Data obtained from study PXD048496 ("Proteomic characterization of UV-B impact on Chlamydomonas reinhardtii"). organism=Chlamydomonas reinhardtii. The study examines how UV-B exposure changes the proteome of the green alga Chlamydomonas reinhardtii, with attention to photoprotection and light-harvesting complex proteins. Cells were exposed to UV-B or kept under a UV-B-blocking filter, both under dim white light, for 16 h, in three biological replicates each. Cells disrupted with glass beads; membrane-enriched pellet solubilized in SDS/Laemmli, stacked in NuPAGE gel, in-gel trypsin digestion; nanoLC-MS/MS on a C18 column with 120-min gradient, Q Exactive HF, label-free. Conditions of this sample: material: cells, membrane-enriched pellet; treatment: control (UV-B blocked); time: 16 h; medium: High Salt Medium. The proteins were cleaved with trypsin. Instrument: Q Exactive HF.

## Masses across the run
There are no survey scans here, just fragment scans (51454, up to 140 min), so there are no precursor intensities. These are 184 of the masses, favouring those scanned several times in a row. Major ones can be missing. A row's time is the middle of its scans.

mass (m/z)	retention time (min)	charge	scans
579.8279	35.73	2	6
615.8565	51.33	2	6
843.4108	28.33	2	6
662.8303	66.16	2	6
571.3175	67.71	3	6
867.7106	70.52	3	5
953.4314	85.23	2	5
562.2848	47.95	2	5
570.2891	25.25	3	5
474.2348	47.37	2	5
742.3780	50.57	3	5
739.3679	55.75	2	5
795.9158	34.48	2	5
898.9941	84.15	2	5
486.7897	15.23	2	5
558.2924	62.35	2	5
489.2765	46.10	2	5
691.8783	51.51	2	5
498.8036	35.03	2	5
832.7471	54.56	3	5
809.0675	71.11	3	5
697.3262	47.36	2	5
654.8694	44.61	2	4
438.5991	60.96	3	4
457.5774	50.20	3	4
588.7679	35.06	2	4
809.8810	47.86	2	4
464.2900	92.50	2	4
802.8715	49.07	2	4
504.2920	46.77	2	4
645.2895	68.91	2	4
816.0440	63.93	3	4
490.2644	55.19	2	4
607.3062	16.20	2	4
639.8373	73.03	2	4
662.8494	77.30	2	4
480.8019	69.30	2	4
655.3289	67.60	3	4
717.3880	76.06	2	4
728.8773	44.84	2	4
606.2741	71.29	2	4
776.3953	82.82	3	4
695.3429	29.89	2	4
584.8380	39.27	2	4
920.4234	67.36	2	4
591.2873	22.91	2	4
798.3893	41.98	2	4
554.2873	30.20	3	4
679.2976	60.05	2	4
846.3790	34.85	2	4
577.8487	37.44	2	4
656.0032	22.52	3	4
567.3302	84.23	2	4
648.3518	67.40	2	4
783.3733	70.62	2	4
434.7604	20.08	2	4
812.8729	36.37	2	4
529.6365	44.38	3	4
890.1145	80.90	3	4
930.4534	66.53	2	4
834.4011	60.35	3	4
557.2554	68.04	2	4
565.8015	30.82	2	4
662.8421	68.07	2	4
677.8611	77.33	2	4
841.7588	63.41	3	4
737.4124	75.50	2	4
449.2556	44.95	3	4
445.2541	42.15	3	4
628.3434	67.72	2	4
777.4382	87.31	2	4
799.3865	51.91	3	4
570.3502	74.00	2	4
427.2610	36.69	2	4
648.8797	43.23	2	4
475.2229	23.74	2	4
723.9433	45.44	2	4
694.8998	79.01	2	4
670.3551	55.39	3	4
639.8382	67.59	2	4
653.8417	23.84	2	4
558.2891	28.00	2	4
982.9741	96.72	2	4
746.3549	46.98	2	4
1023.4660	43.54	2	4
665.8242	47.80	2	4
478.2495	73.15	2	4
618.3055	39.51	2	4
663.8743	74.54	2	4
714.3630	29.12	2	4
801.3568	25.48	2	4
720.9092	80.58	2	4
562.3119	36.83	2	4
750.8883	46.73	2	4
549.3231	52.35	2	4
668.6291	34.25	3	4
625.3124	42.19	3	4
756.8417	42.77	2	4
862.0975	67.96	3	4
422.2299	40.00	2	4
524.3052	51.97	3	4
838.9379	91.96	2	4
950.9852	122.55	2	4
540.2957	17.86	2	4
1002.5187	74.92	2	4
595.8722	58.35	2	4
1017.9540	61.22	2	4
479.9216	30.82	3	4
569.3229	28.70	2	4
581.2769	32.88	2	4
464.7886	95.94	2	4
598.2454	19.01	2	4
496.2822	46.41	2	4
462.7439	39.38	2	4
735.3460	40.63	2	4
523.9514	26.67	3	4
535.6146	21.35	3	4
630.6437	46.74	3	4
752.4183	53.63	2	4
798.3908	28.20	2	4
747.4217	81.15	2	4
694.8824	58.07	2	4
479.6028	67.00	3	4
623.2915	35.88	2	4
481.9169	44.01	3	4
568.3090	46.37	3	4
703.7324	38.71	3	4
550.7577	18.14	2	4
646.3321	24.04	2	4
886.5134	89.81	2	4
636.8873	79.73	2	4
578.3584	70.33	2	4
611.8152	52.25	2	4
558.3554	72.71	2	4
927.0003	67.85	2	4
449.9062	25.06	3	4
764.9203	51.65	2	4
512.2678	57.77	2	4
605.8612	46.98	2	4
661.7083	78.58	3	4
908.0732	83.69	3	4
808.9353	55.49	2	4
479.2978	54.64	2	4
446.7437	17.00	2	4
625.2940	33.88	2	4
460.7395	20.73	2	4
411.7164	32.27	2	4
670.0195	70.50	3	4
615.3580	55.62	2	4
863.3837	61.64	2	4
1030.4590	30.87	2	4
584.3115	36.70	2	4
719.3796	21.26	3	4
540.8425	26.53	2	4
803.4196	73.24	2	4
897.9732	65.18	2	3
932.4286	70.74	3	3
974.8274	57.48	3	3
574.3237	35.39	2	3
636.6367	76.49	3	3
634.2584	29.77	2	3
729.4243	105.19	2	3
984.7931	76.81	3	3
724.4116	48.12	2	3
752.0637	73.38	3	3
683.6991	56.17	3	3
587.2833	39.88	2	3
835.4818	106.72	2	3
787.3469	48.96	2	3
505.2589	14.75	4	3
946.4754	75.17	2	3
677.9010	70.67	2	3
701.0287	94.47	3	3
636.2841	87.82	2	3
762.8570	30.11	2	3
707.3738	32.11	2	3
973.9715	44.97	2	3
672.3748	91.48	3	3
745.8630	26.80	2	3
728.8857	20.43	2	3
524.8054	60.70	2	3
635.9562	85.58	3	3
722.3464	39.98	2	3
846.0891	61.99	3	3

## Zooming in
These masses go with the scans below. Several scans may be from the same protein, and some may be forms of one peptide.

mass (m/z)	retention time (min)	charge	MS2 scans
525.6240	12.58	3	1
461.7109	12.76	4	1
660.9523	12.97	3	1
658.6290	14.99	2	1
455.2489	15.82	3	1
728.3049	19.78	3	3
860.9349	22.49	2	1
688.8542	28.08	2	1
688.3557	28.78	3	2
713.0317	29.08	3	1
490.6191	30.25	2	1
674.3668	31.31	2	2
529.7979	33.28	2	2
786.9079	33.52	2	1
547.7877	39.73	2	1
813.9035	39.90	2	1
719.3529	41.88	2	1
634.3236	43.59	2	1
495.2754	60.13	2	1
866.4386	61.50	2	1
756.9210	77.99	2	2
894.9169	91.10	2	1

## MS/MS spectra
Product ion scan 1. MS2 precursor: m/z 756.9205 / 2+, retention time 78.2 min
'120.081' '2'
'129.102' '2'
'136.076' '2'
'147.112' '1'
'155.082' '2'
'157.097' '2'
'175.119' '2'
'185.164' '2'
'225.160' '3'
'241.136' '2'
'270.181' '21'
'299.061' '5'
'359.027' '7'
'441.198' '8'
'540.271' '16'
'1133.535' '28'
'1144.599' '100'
Possible sequences:
  GVLVPDEVVVEMVK: 90%
Peak labels: {"a2": 129.102, "y1": 147.112, "b2": 157.097, "b3": 270.181, "internal-VPDE": 441.198, "y10": 1144.599}

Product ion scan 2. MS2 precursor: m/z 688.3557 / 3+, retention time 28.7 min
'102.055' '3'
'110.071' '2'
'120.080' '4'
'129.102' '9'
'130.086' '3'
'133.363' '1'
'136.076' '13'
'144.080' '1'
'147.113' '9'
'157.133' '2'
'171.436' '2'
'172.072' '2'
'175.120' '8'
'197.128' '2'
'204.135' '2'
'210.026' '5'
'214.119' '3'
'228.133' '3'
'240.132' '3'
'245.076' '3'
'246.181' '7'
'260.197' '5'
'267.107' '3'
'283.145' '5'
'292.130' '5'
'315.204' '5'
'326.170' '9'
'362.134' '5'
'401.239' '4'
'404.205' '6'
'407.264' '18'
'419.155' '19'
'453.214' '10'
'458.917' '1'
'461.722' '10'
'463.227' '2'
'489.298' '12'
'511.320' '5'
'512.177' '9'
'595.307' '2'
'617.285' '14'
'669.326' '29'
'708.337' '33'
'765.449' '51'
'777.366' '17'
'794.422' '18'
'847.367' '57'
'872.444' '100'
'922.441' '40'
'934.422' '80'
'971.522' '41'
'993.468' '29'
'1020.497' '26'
Possible sequences:
  VATHNANVDAVVGYYKDVK: 99%
Peak labels: {"imm. H": 110.071, "y1-H2O": 129.102, "y1-NH3": 130.086, "imm. Y": 136.076, "y1": 147.113, "internal-NV": 214.119, "y2": 246.181, "b8^2": 404.205, "b9-NH3^2": 453.214, "b9^2": 461.722, "y4": 489.298, "b7": 708.337, "y7": 872.444, "b9": 922.441, "y8": 971.522, "b10": 993.468}

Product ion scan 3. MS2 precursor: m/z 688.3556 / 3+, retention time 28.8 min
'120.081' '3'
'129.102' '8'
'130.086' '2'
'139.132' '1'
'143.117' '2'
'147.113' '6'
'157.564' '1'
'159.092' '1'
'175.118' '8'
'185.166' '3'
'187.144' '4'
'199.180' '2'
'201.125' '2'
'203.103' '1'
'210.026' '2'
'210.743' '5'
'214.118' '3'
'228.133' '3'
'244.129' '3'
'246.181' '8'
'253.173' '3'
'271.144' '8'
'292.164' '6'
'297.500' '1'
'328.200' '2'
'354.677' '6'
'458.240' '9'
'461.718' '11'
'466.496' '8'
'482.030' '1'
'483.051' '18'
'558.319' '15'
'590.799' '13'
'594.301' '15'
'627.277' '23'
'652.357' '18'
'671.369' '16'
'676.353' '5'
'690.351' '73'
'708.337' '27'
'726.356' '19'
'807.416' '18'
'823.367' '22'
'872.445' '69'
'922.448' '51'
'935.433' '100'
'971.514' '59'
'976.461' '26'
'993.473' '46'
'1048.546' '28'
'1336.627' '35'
The same precursor as scan 2 and at about the same time. The peaks in common include that scan's b7, b9, b9^2, b10, y1, y2, y7 and y8.
Possible sequences:
  VATHNANVDAVVGYYKDVK: 99%
Peak labels: {"y1-H2O": 129.102, "y1-NH3": 130.086, "a2": 143.117, "y1": 147.113, "internal-NV": 214.118, "internal-KD": 244.129, "y2": 246.181, "internal-YK": 292.164, "b7^2": 354.677, "b9^2": 461.718, "b6": 594.301, "y5": 652.357, "b7": 708.337, "b8": 807.416, "y7": 872.445, "b9": 922.448, "y8": 971.514, "b10-NH3": 976.461, "b10": 993.473}

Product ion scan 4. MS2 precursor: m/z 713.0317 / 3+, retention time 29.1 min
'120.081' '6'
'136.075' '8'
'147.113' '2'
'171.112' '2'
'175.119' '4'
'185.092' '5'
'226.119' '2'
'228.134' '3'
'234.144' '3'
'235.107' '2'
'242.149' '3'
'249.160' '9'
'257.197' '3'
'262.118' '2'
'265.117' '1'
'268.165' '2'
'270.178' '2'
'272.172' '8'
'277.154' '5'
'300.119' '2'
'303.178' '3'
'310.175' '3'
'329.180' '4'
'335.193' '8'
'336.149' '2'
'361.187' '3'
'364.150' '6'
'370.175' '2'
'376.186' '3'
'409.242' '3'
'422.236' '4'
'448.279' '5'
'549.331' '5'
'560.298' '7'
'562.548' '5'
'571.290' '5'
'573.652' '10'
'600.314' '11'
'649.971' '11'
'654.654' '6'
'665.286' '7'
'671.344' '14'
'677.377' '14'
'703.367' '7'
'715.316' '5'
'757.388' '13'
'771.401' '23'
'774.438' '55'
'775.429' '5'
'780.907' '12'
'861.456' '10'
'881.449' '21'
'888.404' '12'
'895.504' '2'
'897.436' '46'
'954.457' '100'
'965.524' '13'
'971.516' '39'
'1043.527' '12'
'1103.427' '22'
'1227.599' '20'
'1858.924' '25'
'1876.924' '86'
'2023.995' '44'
Possible sequences:
  IFDTTLRDGEQSPGATLTSK: 99%
Peak labels: {"imm. F": 120.081, "y1": 147.113, "internal-SP": 185.092, "internal-PGA": 226.119, "y2": 234.144, "y3": 335.193, "internal-FDT": 364.150, "internal-QSPG": 370.175, "b3": 376.186, "y9-H2O^2": 422.236, "y4": 448.279, "y5": 549.331, "y7": 677.377, "y15-H2O^2": 771.401, "y8": 774.438, "y9": 861.456, "y17^2": 881.449, "y10-H2O": 971.516, "y18-H2O": 1858.924, "y18": 1876.924, "y19": 2023.995}

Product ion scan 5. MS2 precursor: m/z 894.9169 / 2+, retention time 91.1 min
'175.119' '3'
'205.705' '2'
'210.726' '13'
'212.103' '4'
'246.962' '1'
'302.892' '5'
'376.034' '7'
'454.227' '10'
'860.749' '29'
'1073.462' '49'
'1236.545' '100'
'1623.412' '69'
Possible sequences:
  [-17.0265]-QITQVYGFYEEC[+57.0215]LR: 90%
Peak labels: {"y1": 175.119, "b4": 454.227, "y8": 1073.462, "y9": 1236.545}

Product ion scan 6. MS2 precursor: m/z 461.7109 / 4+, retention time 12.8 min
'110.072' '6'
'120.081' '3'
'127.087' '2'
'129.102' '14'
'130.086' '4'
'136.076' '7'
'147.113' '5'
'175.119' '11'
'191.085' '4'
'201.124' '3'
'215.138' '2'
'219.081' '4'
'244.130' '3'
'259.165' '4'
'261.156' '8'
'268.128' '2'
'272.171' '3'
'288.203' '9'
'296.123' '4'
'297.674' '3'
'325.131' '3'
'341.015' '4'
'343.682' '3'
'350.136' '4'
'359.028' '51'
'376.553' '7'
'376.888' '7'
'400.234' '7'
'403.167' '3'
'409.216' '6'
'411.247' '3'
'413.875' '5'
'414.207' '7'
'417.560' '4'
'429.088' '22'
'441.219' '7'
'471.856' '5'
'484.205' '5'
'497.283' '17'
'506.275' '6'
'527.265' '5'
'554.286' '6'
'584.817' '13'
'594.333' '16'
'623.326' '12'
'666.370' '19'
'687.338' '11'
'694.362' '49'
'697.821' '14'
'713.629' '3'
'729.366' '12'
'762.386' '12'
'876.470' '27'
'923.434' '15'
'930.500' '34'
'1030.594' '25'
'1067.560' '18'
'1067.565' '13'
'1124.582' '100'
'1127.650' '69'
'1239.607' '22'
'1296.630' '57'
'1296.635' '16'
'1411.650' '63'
Possible sequences:
  M[+15.9949]ADVDGN[+0.9840]GHIDREELR: 98%
Peak labels: {"imm. H": 110.072, "y1": 175.119, "a2": 191.085, "b2": 219.081, "y2": 288.203, "y6^2": 409.216, "y10^3": 413.875, "y10^3 iso1": 414.207, "b5-CH4SO": 484.205, "y9-NH3^2": 554.286, "y12-NH3^2": 697.821, "y7": 930.500, "y8": 1067.560, "y9": 1124.582, "y10": 1239.607, "y11": 1296.630, "y12": 1411.650}

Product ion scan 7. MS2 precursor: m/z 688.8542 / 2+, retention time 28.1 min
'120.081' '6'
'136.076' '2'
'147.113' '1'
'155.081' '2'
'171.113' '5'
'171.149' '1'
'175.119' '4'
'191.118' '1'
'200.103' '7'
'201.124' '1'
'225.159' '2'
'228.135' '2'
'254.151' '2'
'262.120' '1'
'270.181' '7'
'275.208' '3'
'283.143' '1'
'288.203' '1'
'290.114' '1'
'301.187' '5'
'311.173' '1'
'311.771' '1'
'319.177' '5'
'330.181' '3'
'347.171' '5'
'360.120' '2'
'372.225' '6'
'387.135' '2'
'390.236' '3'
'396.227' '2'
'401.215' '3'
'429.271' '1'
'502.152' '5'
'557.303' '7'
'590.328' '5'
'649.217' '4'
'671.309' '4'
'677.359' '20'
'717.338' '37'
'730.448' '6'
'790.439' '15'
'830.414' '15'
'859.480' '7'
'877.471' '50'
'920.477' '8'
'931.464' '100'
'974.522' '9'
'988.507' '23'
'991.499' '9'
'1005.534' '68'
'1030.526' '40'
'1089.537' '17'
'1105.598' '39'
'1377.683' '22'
Possible sequences:
  GAAFVTIC[+57.0215]NAAGPK: 99%
Peak labels: {"imm. F": 120.081, "y1": 147.113, "b3": 200.103, "y3": 301.187, "a4": 319.177, "b4": 347.171, "y4": 372.225, "y6": 557.303, "y7": 717.338, "y8": 830.414, "y9": 931.464, "y10": 1030.526}
Another precursor seems to contribute: VAVVQSLSGTGSLR, 2+, precursor 687.39. Ions: b2 171.113, y1 175.119, b3 270.181, y2 288.203, y6 590.328, y7 677.359, y8 790.439, y9 877.471, y10 1005.534

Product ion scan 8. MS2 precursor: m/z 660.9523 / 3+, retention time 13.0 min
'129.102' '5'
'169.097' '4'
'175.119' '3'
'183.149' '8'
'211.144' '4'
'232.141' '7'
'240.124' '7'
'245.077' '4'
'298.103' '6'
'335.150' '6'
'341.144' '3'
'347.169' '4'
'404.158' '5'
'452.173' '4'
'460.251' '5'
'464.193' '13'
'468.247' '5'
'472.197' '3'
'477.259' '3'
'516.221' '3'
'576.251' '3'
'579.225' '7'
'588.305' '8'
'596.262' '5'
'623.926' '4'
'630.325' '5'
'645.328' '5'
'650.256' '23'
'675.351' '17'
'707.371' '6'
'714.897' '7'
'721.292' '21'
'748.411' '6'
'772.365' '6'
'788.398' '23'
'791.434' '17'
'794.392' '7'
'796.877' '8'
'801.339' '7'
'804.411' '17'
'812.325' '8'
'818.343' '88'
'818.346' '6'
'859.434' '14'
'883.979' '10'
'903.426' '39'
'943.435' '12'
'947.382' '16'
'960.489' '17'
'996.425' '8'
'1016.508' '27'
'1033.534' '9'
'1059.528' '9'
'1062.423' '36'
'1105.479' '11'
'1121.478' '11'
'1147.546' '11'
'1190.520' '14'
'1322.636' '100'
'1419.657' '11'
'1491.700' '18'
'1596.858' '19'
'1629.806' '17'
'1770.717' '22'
Possible sequences:
  PLEQYC[+57.0215]KDEPAADEC[+57.0215]R: 99%
Peak labels: {"y1": 175.119, "a2": 183.149, "b2": 211.144, "y2": 335.150, "internal-C[+57.0215]KD": 404.158, "y3": 464.193, "b4": 468.247, "y4": 579.225, "y5": 650.256, "y6": 721.292, "y13-H2O^2": 812.325, "y7": 818.346, "y8": 947.382, "y9": 1062.423, "y10": 1190.520, "y14": 1770.717}

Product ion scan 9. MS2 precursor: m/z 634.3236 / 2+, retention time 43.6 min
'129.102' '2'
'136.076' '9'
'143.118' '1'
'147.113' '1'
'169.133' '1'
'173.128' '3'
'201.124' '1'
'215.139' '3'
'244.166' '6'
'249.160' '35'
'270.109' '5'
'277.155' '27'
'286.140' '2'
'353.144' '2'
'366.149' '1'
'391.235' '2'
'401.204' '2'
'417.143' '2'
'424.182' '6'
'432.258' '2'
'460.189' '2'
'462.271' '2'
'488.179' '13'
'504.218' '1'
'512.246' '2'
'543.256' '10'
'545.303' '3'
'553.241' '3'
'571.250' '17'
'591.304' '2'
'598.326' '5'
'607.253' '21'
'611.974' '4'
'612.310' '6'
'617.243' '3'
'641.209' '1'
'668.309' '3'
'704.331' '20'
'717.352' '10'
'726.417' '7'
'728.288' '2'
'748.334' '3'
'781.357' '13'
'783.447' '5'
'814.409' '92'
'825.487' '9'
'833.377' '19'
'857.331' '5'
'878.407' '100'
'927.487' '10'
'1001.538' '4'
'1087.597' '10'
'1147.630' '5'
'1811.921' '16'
Possible sequences:
  LYIPGDM[+15.9949]AFPK: 99%
Peak labels: {"y1-H2O": 129.102, "imm. Y": 136.076, "y1": 147.113, "y2": 244.166, "a2": 249.160, "internal-PGD": 270.109, "b2": 277.155, "internal-M[+15.9949]AF": 366.149, "y3": 391.235, "internal-PGDM[+15.9949]": 417.143, "y4": 462.271, "internal-PGDM[+15.9949]A": 488.179, "y7-CH4SO": 717.352, "y7": 781.357, "y8-CH4SO": 814.409, "y8": 878.407, "y9-CH4SO": 927.487}

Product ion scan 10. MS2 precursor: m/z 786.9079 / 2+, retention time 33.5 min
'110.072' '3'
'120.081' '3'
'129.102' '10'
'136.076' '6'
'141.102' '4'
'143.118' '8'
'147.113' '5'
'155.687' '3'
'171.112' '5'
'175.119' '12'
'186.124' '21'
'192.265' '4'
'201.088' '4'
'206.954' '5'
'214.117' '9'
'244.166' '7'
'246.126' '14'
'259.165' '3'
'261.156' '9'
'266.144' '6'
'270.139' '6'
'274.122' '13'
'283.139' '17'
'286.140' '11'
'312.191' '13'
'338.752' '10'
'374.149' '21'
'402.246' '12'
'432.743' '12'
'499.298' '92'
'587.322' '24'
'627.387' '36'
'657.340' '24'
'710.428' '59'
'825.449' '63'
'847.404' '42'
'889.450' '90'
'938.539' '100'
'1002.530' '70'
Possible sequences:
  GLDDGLLDM[+15.9949]KPGGIR: 99%
Peak labels: {"a2": 143.118, "b2": 171.112, "y1": 175.119, "b3": 286.140, "y4": 402.246, "y5": 499.298, "y6": 627.387, "y7-CH4SO": 710.428, "y8-CH4SO": 825.449, "y8": 889.450, "y9-CH4SO": 938.539, "y9": 1002.530}

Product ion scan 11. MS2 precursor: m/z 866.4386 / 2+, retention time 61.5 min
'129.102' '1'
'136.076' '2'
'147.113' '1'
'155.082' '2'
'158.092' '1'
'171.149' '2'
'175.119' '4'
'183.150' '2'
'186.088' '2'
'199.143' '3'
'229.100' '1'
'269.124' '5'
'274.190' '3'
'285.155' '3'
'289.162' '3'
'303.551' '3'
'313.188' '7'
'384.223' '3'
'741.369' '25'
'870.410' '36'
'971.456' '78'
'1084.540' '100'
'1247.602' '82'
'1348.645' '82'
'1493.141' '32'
Possible sequences:
  VVNATYLTEAAYFGGR: 99%
Peak labels: {"imm. Y": 136.076, "y1-NH3": 158.092, "a2": 171.149, "y1": 175.119, "internal-NA": 186.088, "b2": 199.143, "internal-VNA": 285.155, "y3": 289.162, "b3": 313.188, "b4": 384.223, "y7": 741.369, "y8": 870.410, "y9": 971.456, "y10": 1084.540, "y11": 1247.602, "y12": 1348.645}

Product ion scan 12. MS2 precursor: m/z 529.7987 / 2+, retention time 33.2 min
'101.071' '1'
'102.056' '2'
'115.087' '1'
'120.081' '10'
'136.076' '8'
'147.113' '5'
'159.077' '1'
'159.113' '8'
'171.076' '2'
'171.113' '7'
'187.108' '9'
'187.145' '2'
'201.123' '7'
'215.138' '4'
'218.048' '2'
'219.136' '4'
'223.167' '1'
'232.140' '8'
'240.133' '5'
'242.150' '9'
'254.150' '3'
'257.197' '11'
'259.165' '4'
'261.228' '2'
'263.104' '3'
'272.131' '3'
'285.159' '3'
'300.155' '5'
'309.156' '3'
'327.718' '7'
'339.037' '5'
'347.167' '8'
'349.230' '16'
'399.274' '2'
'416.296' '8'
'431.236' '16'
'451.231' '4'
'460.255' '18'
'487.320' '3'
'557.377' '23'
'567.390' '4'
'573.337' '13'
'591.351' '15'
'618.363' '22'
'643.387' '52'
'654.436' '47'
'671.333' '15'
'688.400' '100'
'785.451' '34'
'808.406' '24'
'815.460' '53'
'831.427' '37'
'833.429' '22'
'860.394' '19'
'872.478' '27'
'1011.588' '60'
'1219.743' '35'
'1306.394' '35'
Possible sequences:
  SVSPPPFSLK: 98%
Peak labels: {"imm. F": 120.081, "y1": 147.113, "a2": 159.113, "b2": 187.108, "y5-H2O": 573.337, "y5": 591.351, "y6": 688.400, "y7": 785.451, "y8": 872.478}

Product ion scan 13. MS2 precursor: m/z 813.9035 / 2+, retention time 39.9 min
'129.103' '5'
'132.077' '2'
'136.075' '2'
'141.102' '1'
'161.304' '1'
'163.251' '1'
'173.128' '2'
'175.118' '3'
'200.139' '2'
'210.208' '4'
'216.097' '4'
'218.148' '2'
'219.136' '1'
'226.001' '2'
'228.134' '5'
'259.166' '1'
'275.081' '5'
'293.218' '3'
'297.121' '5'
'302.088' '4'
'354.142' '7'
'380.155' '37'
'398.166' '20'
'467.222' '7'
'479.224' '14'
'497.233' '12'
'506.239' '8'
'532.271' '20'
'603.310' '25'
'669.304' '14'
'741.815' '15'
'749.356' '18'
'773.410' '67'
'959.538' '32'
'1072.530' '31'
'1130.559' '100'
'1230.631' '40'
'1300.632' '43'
Possible sequences:
  [-17.0265]-QANTVEDIGLAGQEAK: 90%
Peak labels: {"y1-H2O": 129.103, "y2-H2O": 200.139, "internal-NT": 216.097, "y2": 218.148, "b3": 297.121, "b4-H2O": 380.155, "b4": 398.166, "b5-H2O": 479.224, "b5": 497.233, "y5": 532.271, "y6": 603.310, "y8": 773.410, "y11": 1130.559}

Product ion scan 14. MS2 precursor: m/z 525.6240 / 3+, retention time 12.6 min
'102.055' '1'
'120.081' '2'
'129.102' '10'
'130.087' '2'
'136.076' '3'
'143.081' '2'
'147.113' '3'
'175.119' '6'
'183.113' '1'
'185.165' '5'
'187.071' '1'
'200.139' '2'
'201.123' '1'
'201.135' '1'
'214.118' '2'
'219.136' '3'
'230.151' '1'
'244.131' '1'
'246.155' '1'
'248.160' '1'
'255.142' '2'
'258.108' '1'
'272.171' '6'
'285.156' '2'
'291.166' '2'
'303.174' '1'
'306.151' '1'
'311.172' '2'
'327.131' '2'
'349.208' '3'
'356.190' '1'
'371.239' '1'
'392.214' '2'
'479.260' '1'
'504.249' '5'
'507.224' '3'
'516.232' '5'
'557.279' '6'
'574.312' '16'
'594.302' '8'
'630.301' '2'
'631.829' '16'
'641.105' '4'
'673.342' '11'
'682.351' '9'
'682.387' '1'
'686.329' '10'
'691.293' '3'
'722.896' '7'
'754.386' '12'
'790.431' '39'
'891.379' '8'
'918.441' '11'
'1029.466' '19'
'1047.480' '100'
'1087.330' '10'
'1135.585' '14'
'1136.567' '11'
Possible sequences:
  LVQVC[+57.0215]GKPVTTTSGK: 90%
Peak labels: {"y1-H2O": 129.102, "y1-NH3": 130.087, "y1": 147.113, "a2": 185.165, "y3": 291.166, "y4": 392.214, "y13-NH3^2": 673.342, "y8": 790.431, "y11": 1135.585}

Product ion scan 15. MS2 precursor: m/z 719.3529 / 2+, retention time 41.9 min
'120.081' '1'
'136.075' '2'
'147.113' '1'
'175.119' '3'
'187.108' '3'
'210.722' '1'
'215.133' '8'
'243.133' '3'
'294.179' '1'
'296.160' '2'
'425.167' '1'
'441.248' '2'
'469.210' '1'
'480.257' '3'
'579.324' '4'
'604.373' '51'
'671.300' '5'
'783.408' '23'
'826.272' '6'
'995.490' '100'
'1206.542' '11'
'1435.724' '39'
Possible sequences:
  ELAEPDGFVAAYR: 99%
Peak labels: {"imm. F": 120.081, "imm. Y": 136.075, "y1": 175.119, "b2": 243.133, "b3-H2O": 296.160, "y4": 480.257, "y5": 579.324, "y7": 783.408, "y9": 995.490}

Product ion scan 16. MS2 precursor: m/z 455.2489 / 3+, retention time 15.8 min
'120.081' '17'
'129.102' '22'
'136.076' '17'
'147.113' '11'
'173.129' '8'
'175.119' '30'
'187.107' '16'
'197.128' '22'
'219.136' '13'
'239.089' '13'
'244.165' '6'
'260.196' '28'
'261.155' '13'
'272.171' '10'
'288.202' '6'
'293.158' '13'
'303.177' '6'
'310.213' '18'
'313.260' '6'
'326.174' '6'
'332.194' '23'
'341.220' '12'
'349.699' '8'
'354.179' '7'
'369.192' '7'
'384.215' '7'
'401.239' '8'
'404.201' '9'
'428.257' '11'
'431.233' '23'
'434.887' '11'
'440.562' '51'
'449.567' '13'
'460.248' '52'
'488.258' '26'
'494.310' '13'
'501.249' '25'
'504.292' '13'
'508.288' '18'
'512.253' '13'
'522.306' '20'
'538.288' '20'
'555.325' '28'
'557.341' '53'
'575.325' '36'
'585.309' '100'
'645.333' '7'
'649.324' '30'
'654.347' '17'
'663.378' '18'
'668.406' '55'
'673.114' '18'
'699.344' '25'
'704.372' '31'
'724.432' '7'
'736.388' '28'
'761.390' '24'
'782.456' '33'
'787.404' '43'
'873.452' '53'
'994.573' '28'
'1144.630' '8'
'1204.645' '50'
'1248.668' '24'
Possible sequences:
  RLFSAETVGAAGGK: 99%
Peak labels: {"imm. F": 120.081, "y1-H2O": 129.102, "y1": 147.113, "y2-NH3": 187.107, "y3": 261.155, "y4": 332.194, "y6": 460.248, "b4": 504.292, "b5": 575.325, "b6": 704.372, "b7-H2O": 787.404}

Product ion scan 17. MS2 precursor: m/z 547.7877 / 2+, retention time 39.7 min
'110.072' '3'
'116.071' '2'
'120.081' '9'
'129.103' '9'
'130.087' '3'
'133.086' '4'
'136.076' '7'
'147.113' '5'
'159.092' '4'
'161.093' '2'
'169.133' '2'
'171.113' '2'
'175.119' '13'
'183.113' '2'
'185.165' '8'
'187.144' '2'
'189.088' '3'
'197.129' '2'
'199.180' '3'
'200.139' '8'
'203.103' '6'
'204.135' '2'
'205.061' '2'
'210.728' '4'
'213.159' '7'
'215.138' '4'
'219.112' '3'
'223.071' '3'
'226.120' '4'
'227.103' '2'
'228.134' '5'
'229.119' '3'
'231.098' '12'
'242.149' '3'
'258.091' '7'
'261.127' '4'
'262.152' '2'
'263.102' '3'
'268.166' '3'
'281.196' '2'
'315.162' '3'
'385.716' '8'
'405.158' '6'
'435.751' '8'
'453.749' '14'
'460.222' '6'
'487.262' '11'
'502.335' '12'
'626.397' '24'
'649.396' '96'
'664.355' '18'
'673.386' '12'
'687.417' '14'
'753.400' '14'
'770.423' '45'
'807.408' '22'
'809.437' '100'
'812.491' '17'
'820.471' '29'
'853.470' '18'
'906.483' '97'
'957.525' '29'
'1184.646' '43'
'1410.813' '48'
Possible sequences:
  STPC[+57.0215]FITLR: 99%
Peak labels: {"imm. F": 120.081, "a2": 161.093, "y1": 175.119, "b2": 189.088, "internal-PC[+57.0215]F": 405.158, "y7^2": 453.749, "y4": 502.335, "y5": 649.396, "y6": 809.437, "y7": 906.483}

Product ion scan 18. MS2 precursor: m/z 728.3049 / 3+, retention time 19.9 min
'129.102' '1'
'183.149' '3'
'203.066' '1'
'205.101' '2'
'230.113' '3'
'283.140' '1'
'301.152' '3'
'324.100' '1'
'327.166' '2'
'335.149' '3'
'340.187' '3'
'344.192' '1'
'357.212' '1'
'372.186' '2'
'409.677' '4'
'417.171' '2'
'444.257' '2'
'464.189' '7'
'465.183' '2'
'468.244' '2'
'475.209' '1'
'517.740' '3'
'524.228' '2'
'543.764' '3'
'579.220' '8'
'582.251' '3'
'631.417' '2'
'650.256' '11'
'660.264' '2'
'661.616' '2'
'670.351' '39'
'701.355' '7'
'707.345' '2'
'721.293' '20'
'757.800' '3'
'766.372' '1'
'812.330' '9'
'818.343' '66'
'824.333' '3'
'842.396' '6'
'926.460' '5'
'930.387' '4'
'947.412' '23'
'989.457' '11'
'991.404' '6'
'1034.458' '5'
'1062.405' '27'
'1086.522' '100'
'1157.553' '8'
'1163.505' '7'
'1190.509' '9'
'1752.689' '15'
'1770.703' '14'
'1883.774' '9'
Relative to scan 8, this peptide measures about 202.06 Da heavier. The peaks in common include scan 8's y3, y4, y5, y6, y7, y9, y10 and y14.
Possible sequences:
  SDPLEQYC[+57.0215]KDEPAADEC[+57.0215]R: 99%
Peak labels: {"b2": 203.066, "internal-YC[+57.0215]": 324.100, "y2": 335.149, "internal-PLE": 340.187, "y7^2": 409.677, "y3": 464.189, "internal-PLEQ": 468.244, "y4": 579.220, "y5": 650.256, "y6": 721.293, "y13-H2O^2": 812.330, "y7": 818.343, "y9": 1062.405, "y10": 1190.509, "y14-H2O": 1752.689, "y14": 1770.703, "y15": 1883.774}

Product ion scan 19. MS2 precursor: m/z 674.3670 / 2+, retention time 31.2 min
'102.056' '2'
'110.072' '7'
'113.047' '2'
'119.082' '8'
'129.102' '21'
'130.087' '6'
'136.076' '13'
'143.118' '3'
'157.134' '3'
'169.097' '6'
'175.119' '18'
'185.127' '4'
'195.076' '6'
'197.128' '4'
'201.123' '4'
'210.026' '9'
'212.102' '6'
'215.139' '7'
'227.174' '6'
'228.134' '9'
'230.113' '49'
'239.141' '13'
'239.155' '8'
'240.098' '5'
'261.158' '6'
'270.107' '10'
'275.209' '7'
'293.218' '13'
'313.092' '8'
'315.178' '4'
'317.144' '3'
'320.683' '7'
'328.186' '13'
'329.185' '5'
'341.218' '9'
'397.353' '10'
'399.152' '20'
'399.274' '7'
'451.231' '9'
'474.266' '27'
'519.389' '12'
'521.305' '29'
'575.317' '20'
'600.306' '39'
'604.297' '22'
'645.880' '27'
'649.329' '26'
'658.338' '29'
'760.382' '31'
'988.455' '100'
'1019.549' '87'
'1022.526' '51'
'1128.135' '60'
Possible sequences:
  TQVLEQQNFLK: 90%
Peak labels: {"imm. E": 102.056, "y1-H2O": 129.102, "y1-NH3": 130.087, "b2-H2O": 212.102, "b2": 230.113, "b3": 329.185, "y4": 521.305, "y8": 1019.549}

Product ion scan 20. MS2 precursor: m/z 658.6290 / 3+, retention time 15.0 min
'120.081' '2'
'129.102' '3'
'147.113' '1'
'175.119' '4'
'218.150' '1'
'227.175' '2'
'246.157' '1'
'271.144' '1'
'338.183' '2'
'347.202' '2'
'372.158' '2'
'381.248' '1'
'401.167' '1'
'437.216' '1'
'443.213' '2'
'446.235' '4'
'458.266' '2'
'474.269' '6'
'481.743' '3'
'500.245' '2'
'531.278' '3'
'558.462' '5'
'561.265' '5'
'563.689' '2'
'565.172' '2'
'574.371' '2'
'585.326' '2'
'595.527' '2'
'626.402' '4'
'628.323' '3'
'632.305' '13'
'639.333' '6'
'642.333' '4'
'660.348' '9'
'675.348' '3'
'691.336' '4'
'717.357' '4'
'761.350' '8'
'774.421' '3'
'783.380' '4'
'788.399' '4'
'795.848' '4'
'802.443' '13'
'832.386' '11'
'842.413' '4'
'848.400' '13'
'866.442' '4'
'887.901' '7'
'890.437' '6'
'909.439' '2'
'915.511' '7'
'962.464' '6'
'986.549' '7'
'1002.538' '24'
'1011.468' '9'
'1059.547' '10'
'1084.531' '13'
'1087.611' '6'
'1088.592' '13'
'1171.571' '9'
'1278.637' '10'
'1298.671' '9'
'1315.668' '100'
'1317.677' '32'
Possible sequences:
  TGGPAAAEQTEEAEADAAER: 90%
Peak labels: {"y1": 175.119, "b6-H2O": 437.216, "y4": 446.235, "y5": 561.265, "y6": 632.305, "y7": 761.350, "y15^2": 795.848, "y8": 832.386}

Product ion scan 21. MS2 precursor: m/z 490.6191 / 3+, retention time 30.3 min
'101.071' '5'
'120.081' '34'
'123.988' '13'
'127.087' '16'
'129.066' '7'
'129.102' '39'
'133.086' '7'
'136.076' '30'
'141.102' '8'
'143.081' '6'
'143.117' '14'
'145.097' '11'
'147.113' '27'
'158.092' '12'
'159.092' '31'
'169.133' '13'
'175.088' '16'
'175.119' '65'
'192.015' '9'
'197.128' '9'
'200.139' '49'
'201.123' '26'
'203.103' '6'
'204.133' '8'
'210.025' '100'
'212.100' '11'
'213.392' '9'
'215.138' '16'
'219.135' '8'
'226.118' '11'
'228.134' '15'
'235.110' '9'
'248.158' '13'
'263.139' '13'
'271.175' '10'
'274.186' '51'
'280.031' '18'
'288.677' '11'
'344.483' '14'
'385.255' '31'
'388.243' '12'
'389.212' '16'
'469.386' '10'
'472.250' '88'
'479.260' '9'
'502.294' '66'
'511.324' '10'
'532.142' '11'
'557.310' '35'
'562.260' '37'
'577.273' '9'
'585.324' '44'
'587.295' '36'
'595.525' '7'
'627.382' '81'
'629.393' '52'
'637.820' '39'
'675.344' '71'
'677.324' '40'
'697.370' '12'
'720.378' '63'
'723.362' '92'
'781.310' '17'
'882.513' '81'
Possible sequences:
  KAASGGLGQAAAALVGK: 90%
Peak labels: {"imm. Q": 101.071, "b3-H2O^2": 127.087, "y1-H2O": 129.102, "y1": 147.113, "b2": 200.139, "y2": 204.133, "b3": 271.175, "b6": 472.250, "b7": 585.324, "y7": 629.393}

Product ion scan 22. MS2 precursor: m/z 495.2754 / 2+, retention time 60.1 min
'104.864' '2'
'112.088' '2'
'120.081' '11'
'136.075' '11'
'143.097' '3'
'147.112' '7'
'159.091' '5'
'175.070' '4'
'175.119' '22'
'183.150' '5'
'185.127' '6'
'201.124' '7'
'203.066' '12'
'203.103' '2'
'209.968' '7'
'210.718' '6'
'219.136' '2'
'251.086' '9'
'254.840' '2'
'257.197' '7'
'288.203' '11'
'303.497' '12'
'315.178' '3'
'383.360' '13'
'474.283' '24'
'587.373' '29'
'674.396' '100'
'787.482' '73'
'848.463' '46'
Possible sequences:
  SDLSLWLR: 99%
Peak labels: {"imm. R-NH3": 112.088, "imm. W": 159.091, "a2": 175.070, "y1": 175.119, "internal-LS": 201.124, "b2": 203.066, "y2": 288.203, "y3": 474.283, "y4": 587.373, "y5": 674.396, "y6": 787.482}

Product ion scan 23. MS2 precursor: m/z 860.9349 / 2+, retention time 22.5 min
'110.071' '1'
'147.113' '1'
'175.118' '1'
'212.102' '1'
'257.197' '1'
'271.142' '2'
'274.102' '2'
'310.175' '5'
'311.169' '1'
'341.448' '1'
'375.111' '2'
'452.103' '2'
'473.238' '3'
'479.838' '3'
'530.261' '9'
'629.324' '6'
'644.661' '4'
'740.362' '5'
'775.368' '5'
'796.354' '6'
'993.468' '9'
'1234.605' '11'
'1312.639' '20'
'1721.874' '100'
Relative to scan 3, this peptide measures about 342.19 Da lighter. Shared peaks include that scan's b10 and y1. Shifted by that mass: scan 3's y5 to 310.175 (y2 here), y7 to 530.261 (y4 here), y8 to 629.324 (y5 here).
Possible sequences:
  VATHNANVDAVVGYYK: 90%
Peak labels: {"imm. H": 110.071, "y1": 147.113, "y2": 310.175, "y3": 473.238, "y4": 530.261, "y5": 629.324, "b10": 993.468, "y12": 1312.639}

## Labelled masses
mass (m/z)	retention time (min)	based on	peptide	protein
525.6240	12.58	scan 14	LVQVC[+57.0215]GKPVTTTSGK	DHC1B
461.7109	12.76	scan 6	M[+15.9949]ADVDGN[+0.9840]GHIDREELR	Calmodulin (A0A2K3DZB3)
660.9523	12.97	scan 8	PLEQYC[+57.0215]KDEPAADEC[+57.0215]R	adenylate kinase (A8JDN2)
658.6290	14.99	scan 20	TGGPAAAEQTEEAEADAAER	Uncharacterized protein (A0A2K3DAK5)
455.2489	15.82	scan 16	RLFSAETVGAAGGK	DHC1B
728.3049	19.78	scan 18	SDPLEQYC[+57.0215]KDEPAADEC[+57.0215]R	adenylate kinase (A8JDN2)
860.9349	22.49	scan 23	VATHNANVDAVVGYYK	adenylate kinase (A8JDN2)
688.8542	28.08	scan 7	GAAFVTIC[+57.0215]NAAGPK	TIM
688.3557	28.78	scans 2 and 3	VATHNANVDAVVGYYKDVK	adenylate kinase (A8JDN2)
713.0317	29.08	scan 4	IFDTTLRDGEQSPGATLTSK	2-isopropylmalate synthase (A0A2K3DMI3)
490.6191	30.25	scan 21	KAASGGLGQAAAALVGK	Uncharacterized protein (A0A2K3DAK5)
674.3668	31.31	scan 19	TQVLEQQNFLK	DHC1B
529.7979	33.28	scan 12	SVSPPPFSLK	DHC1B
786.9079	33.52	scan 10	GLDDGLLDM[+15.9949]KPGGIR	peptidylprolyl isomerase (A8IW09)
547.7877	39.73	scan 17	STPC[+57.0215]FITLR	Calmodulin (A0A2K3DZB3)
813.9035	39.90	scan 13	[-17.0265]-QANTVEDIGLAGQEAK	DHC1B
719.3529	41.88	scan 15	ELAEPDGFVAAYR	Uncharacterized protein (A0A2K3DAK5)
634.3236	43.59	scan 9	LYIPGDM[+15.9949]AFPK	peptidylprolyl isomerase (A8IW09)
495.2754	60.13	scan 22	SDLSLWLR	Uncharacterized protein (A0A2K3DAK5)
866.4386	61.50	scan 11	VVNATYLTEAAYFGGR	Splicing factor U2af large subunit (A0A2K3DE86)
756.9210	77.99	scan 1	GVLVPDEVVVEMVK	adenylate kinase (A8JDN2)
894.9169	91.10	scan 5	[-17.0265]-QITQVYGFYEEC[+57.0215]LR	Serine/threonine-protein phosphatase (A0A2K3DE67)

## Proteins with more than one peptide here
- Scans 1, 2, 3, 8, 18 and 23: 5 peptides of adenylate kinase (CHLRE_12g494850v5, A8JDN2). These scans cover residues 90-103, 198-216 and 243-260 of its 264 residues.
- Scans 6 and 17: 2 peptides of Calmodulin (CHLRE_03g202950v5, A0A2K3DZB3). These scans cover residues 60-75 and 307-315 of its 357 residues.
- Scans 9 and 10: 2 peptides of peptidylprolyl isomerase (CHLRE_12g530300v5, A8IW09). These scans cover residues 149-163 and 165-175 of its 208 residues.
- Scans 12, 13, 14, 16 and 19: 5 peptides of Cytoplasmic dynein 2 heavy chain 1 (DHC1B, Q9SMH5). These scans cover residues 1014-1029, 2374-2388, 2904-2914, 3713-3722 and 3958-3971 of its 4334 residues.
- Scans 15, 20, 21 and 22: 4 peptides of Uncharacterized protein (CHLRE_10g442000v5, A0A2K3DAK5). These scans cover residues 105-112, 303-322, 525-541 and 653-665 of its 671 residues.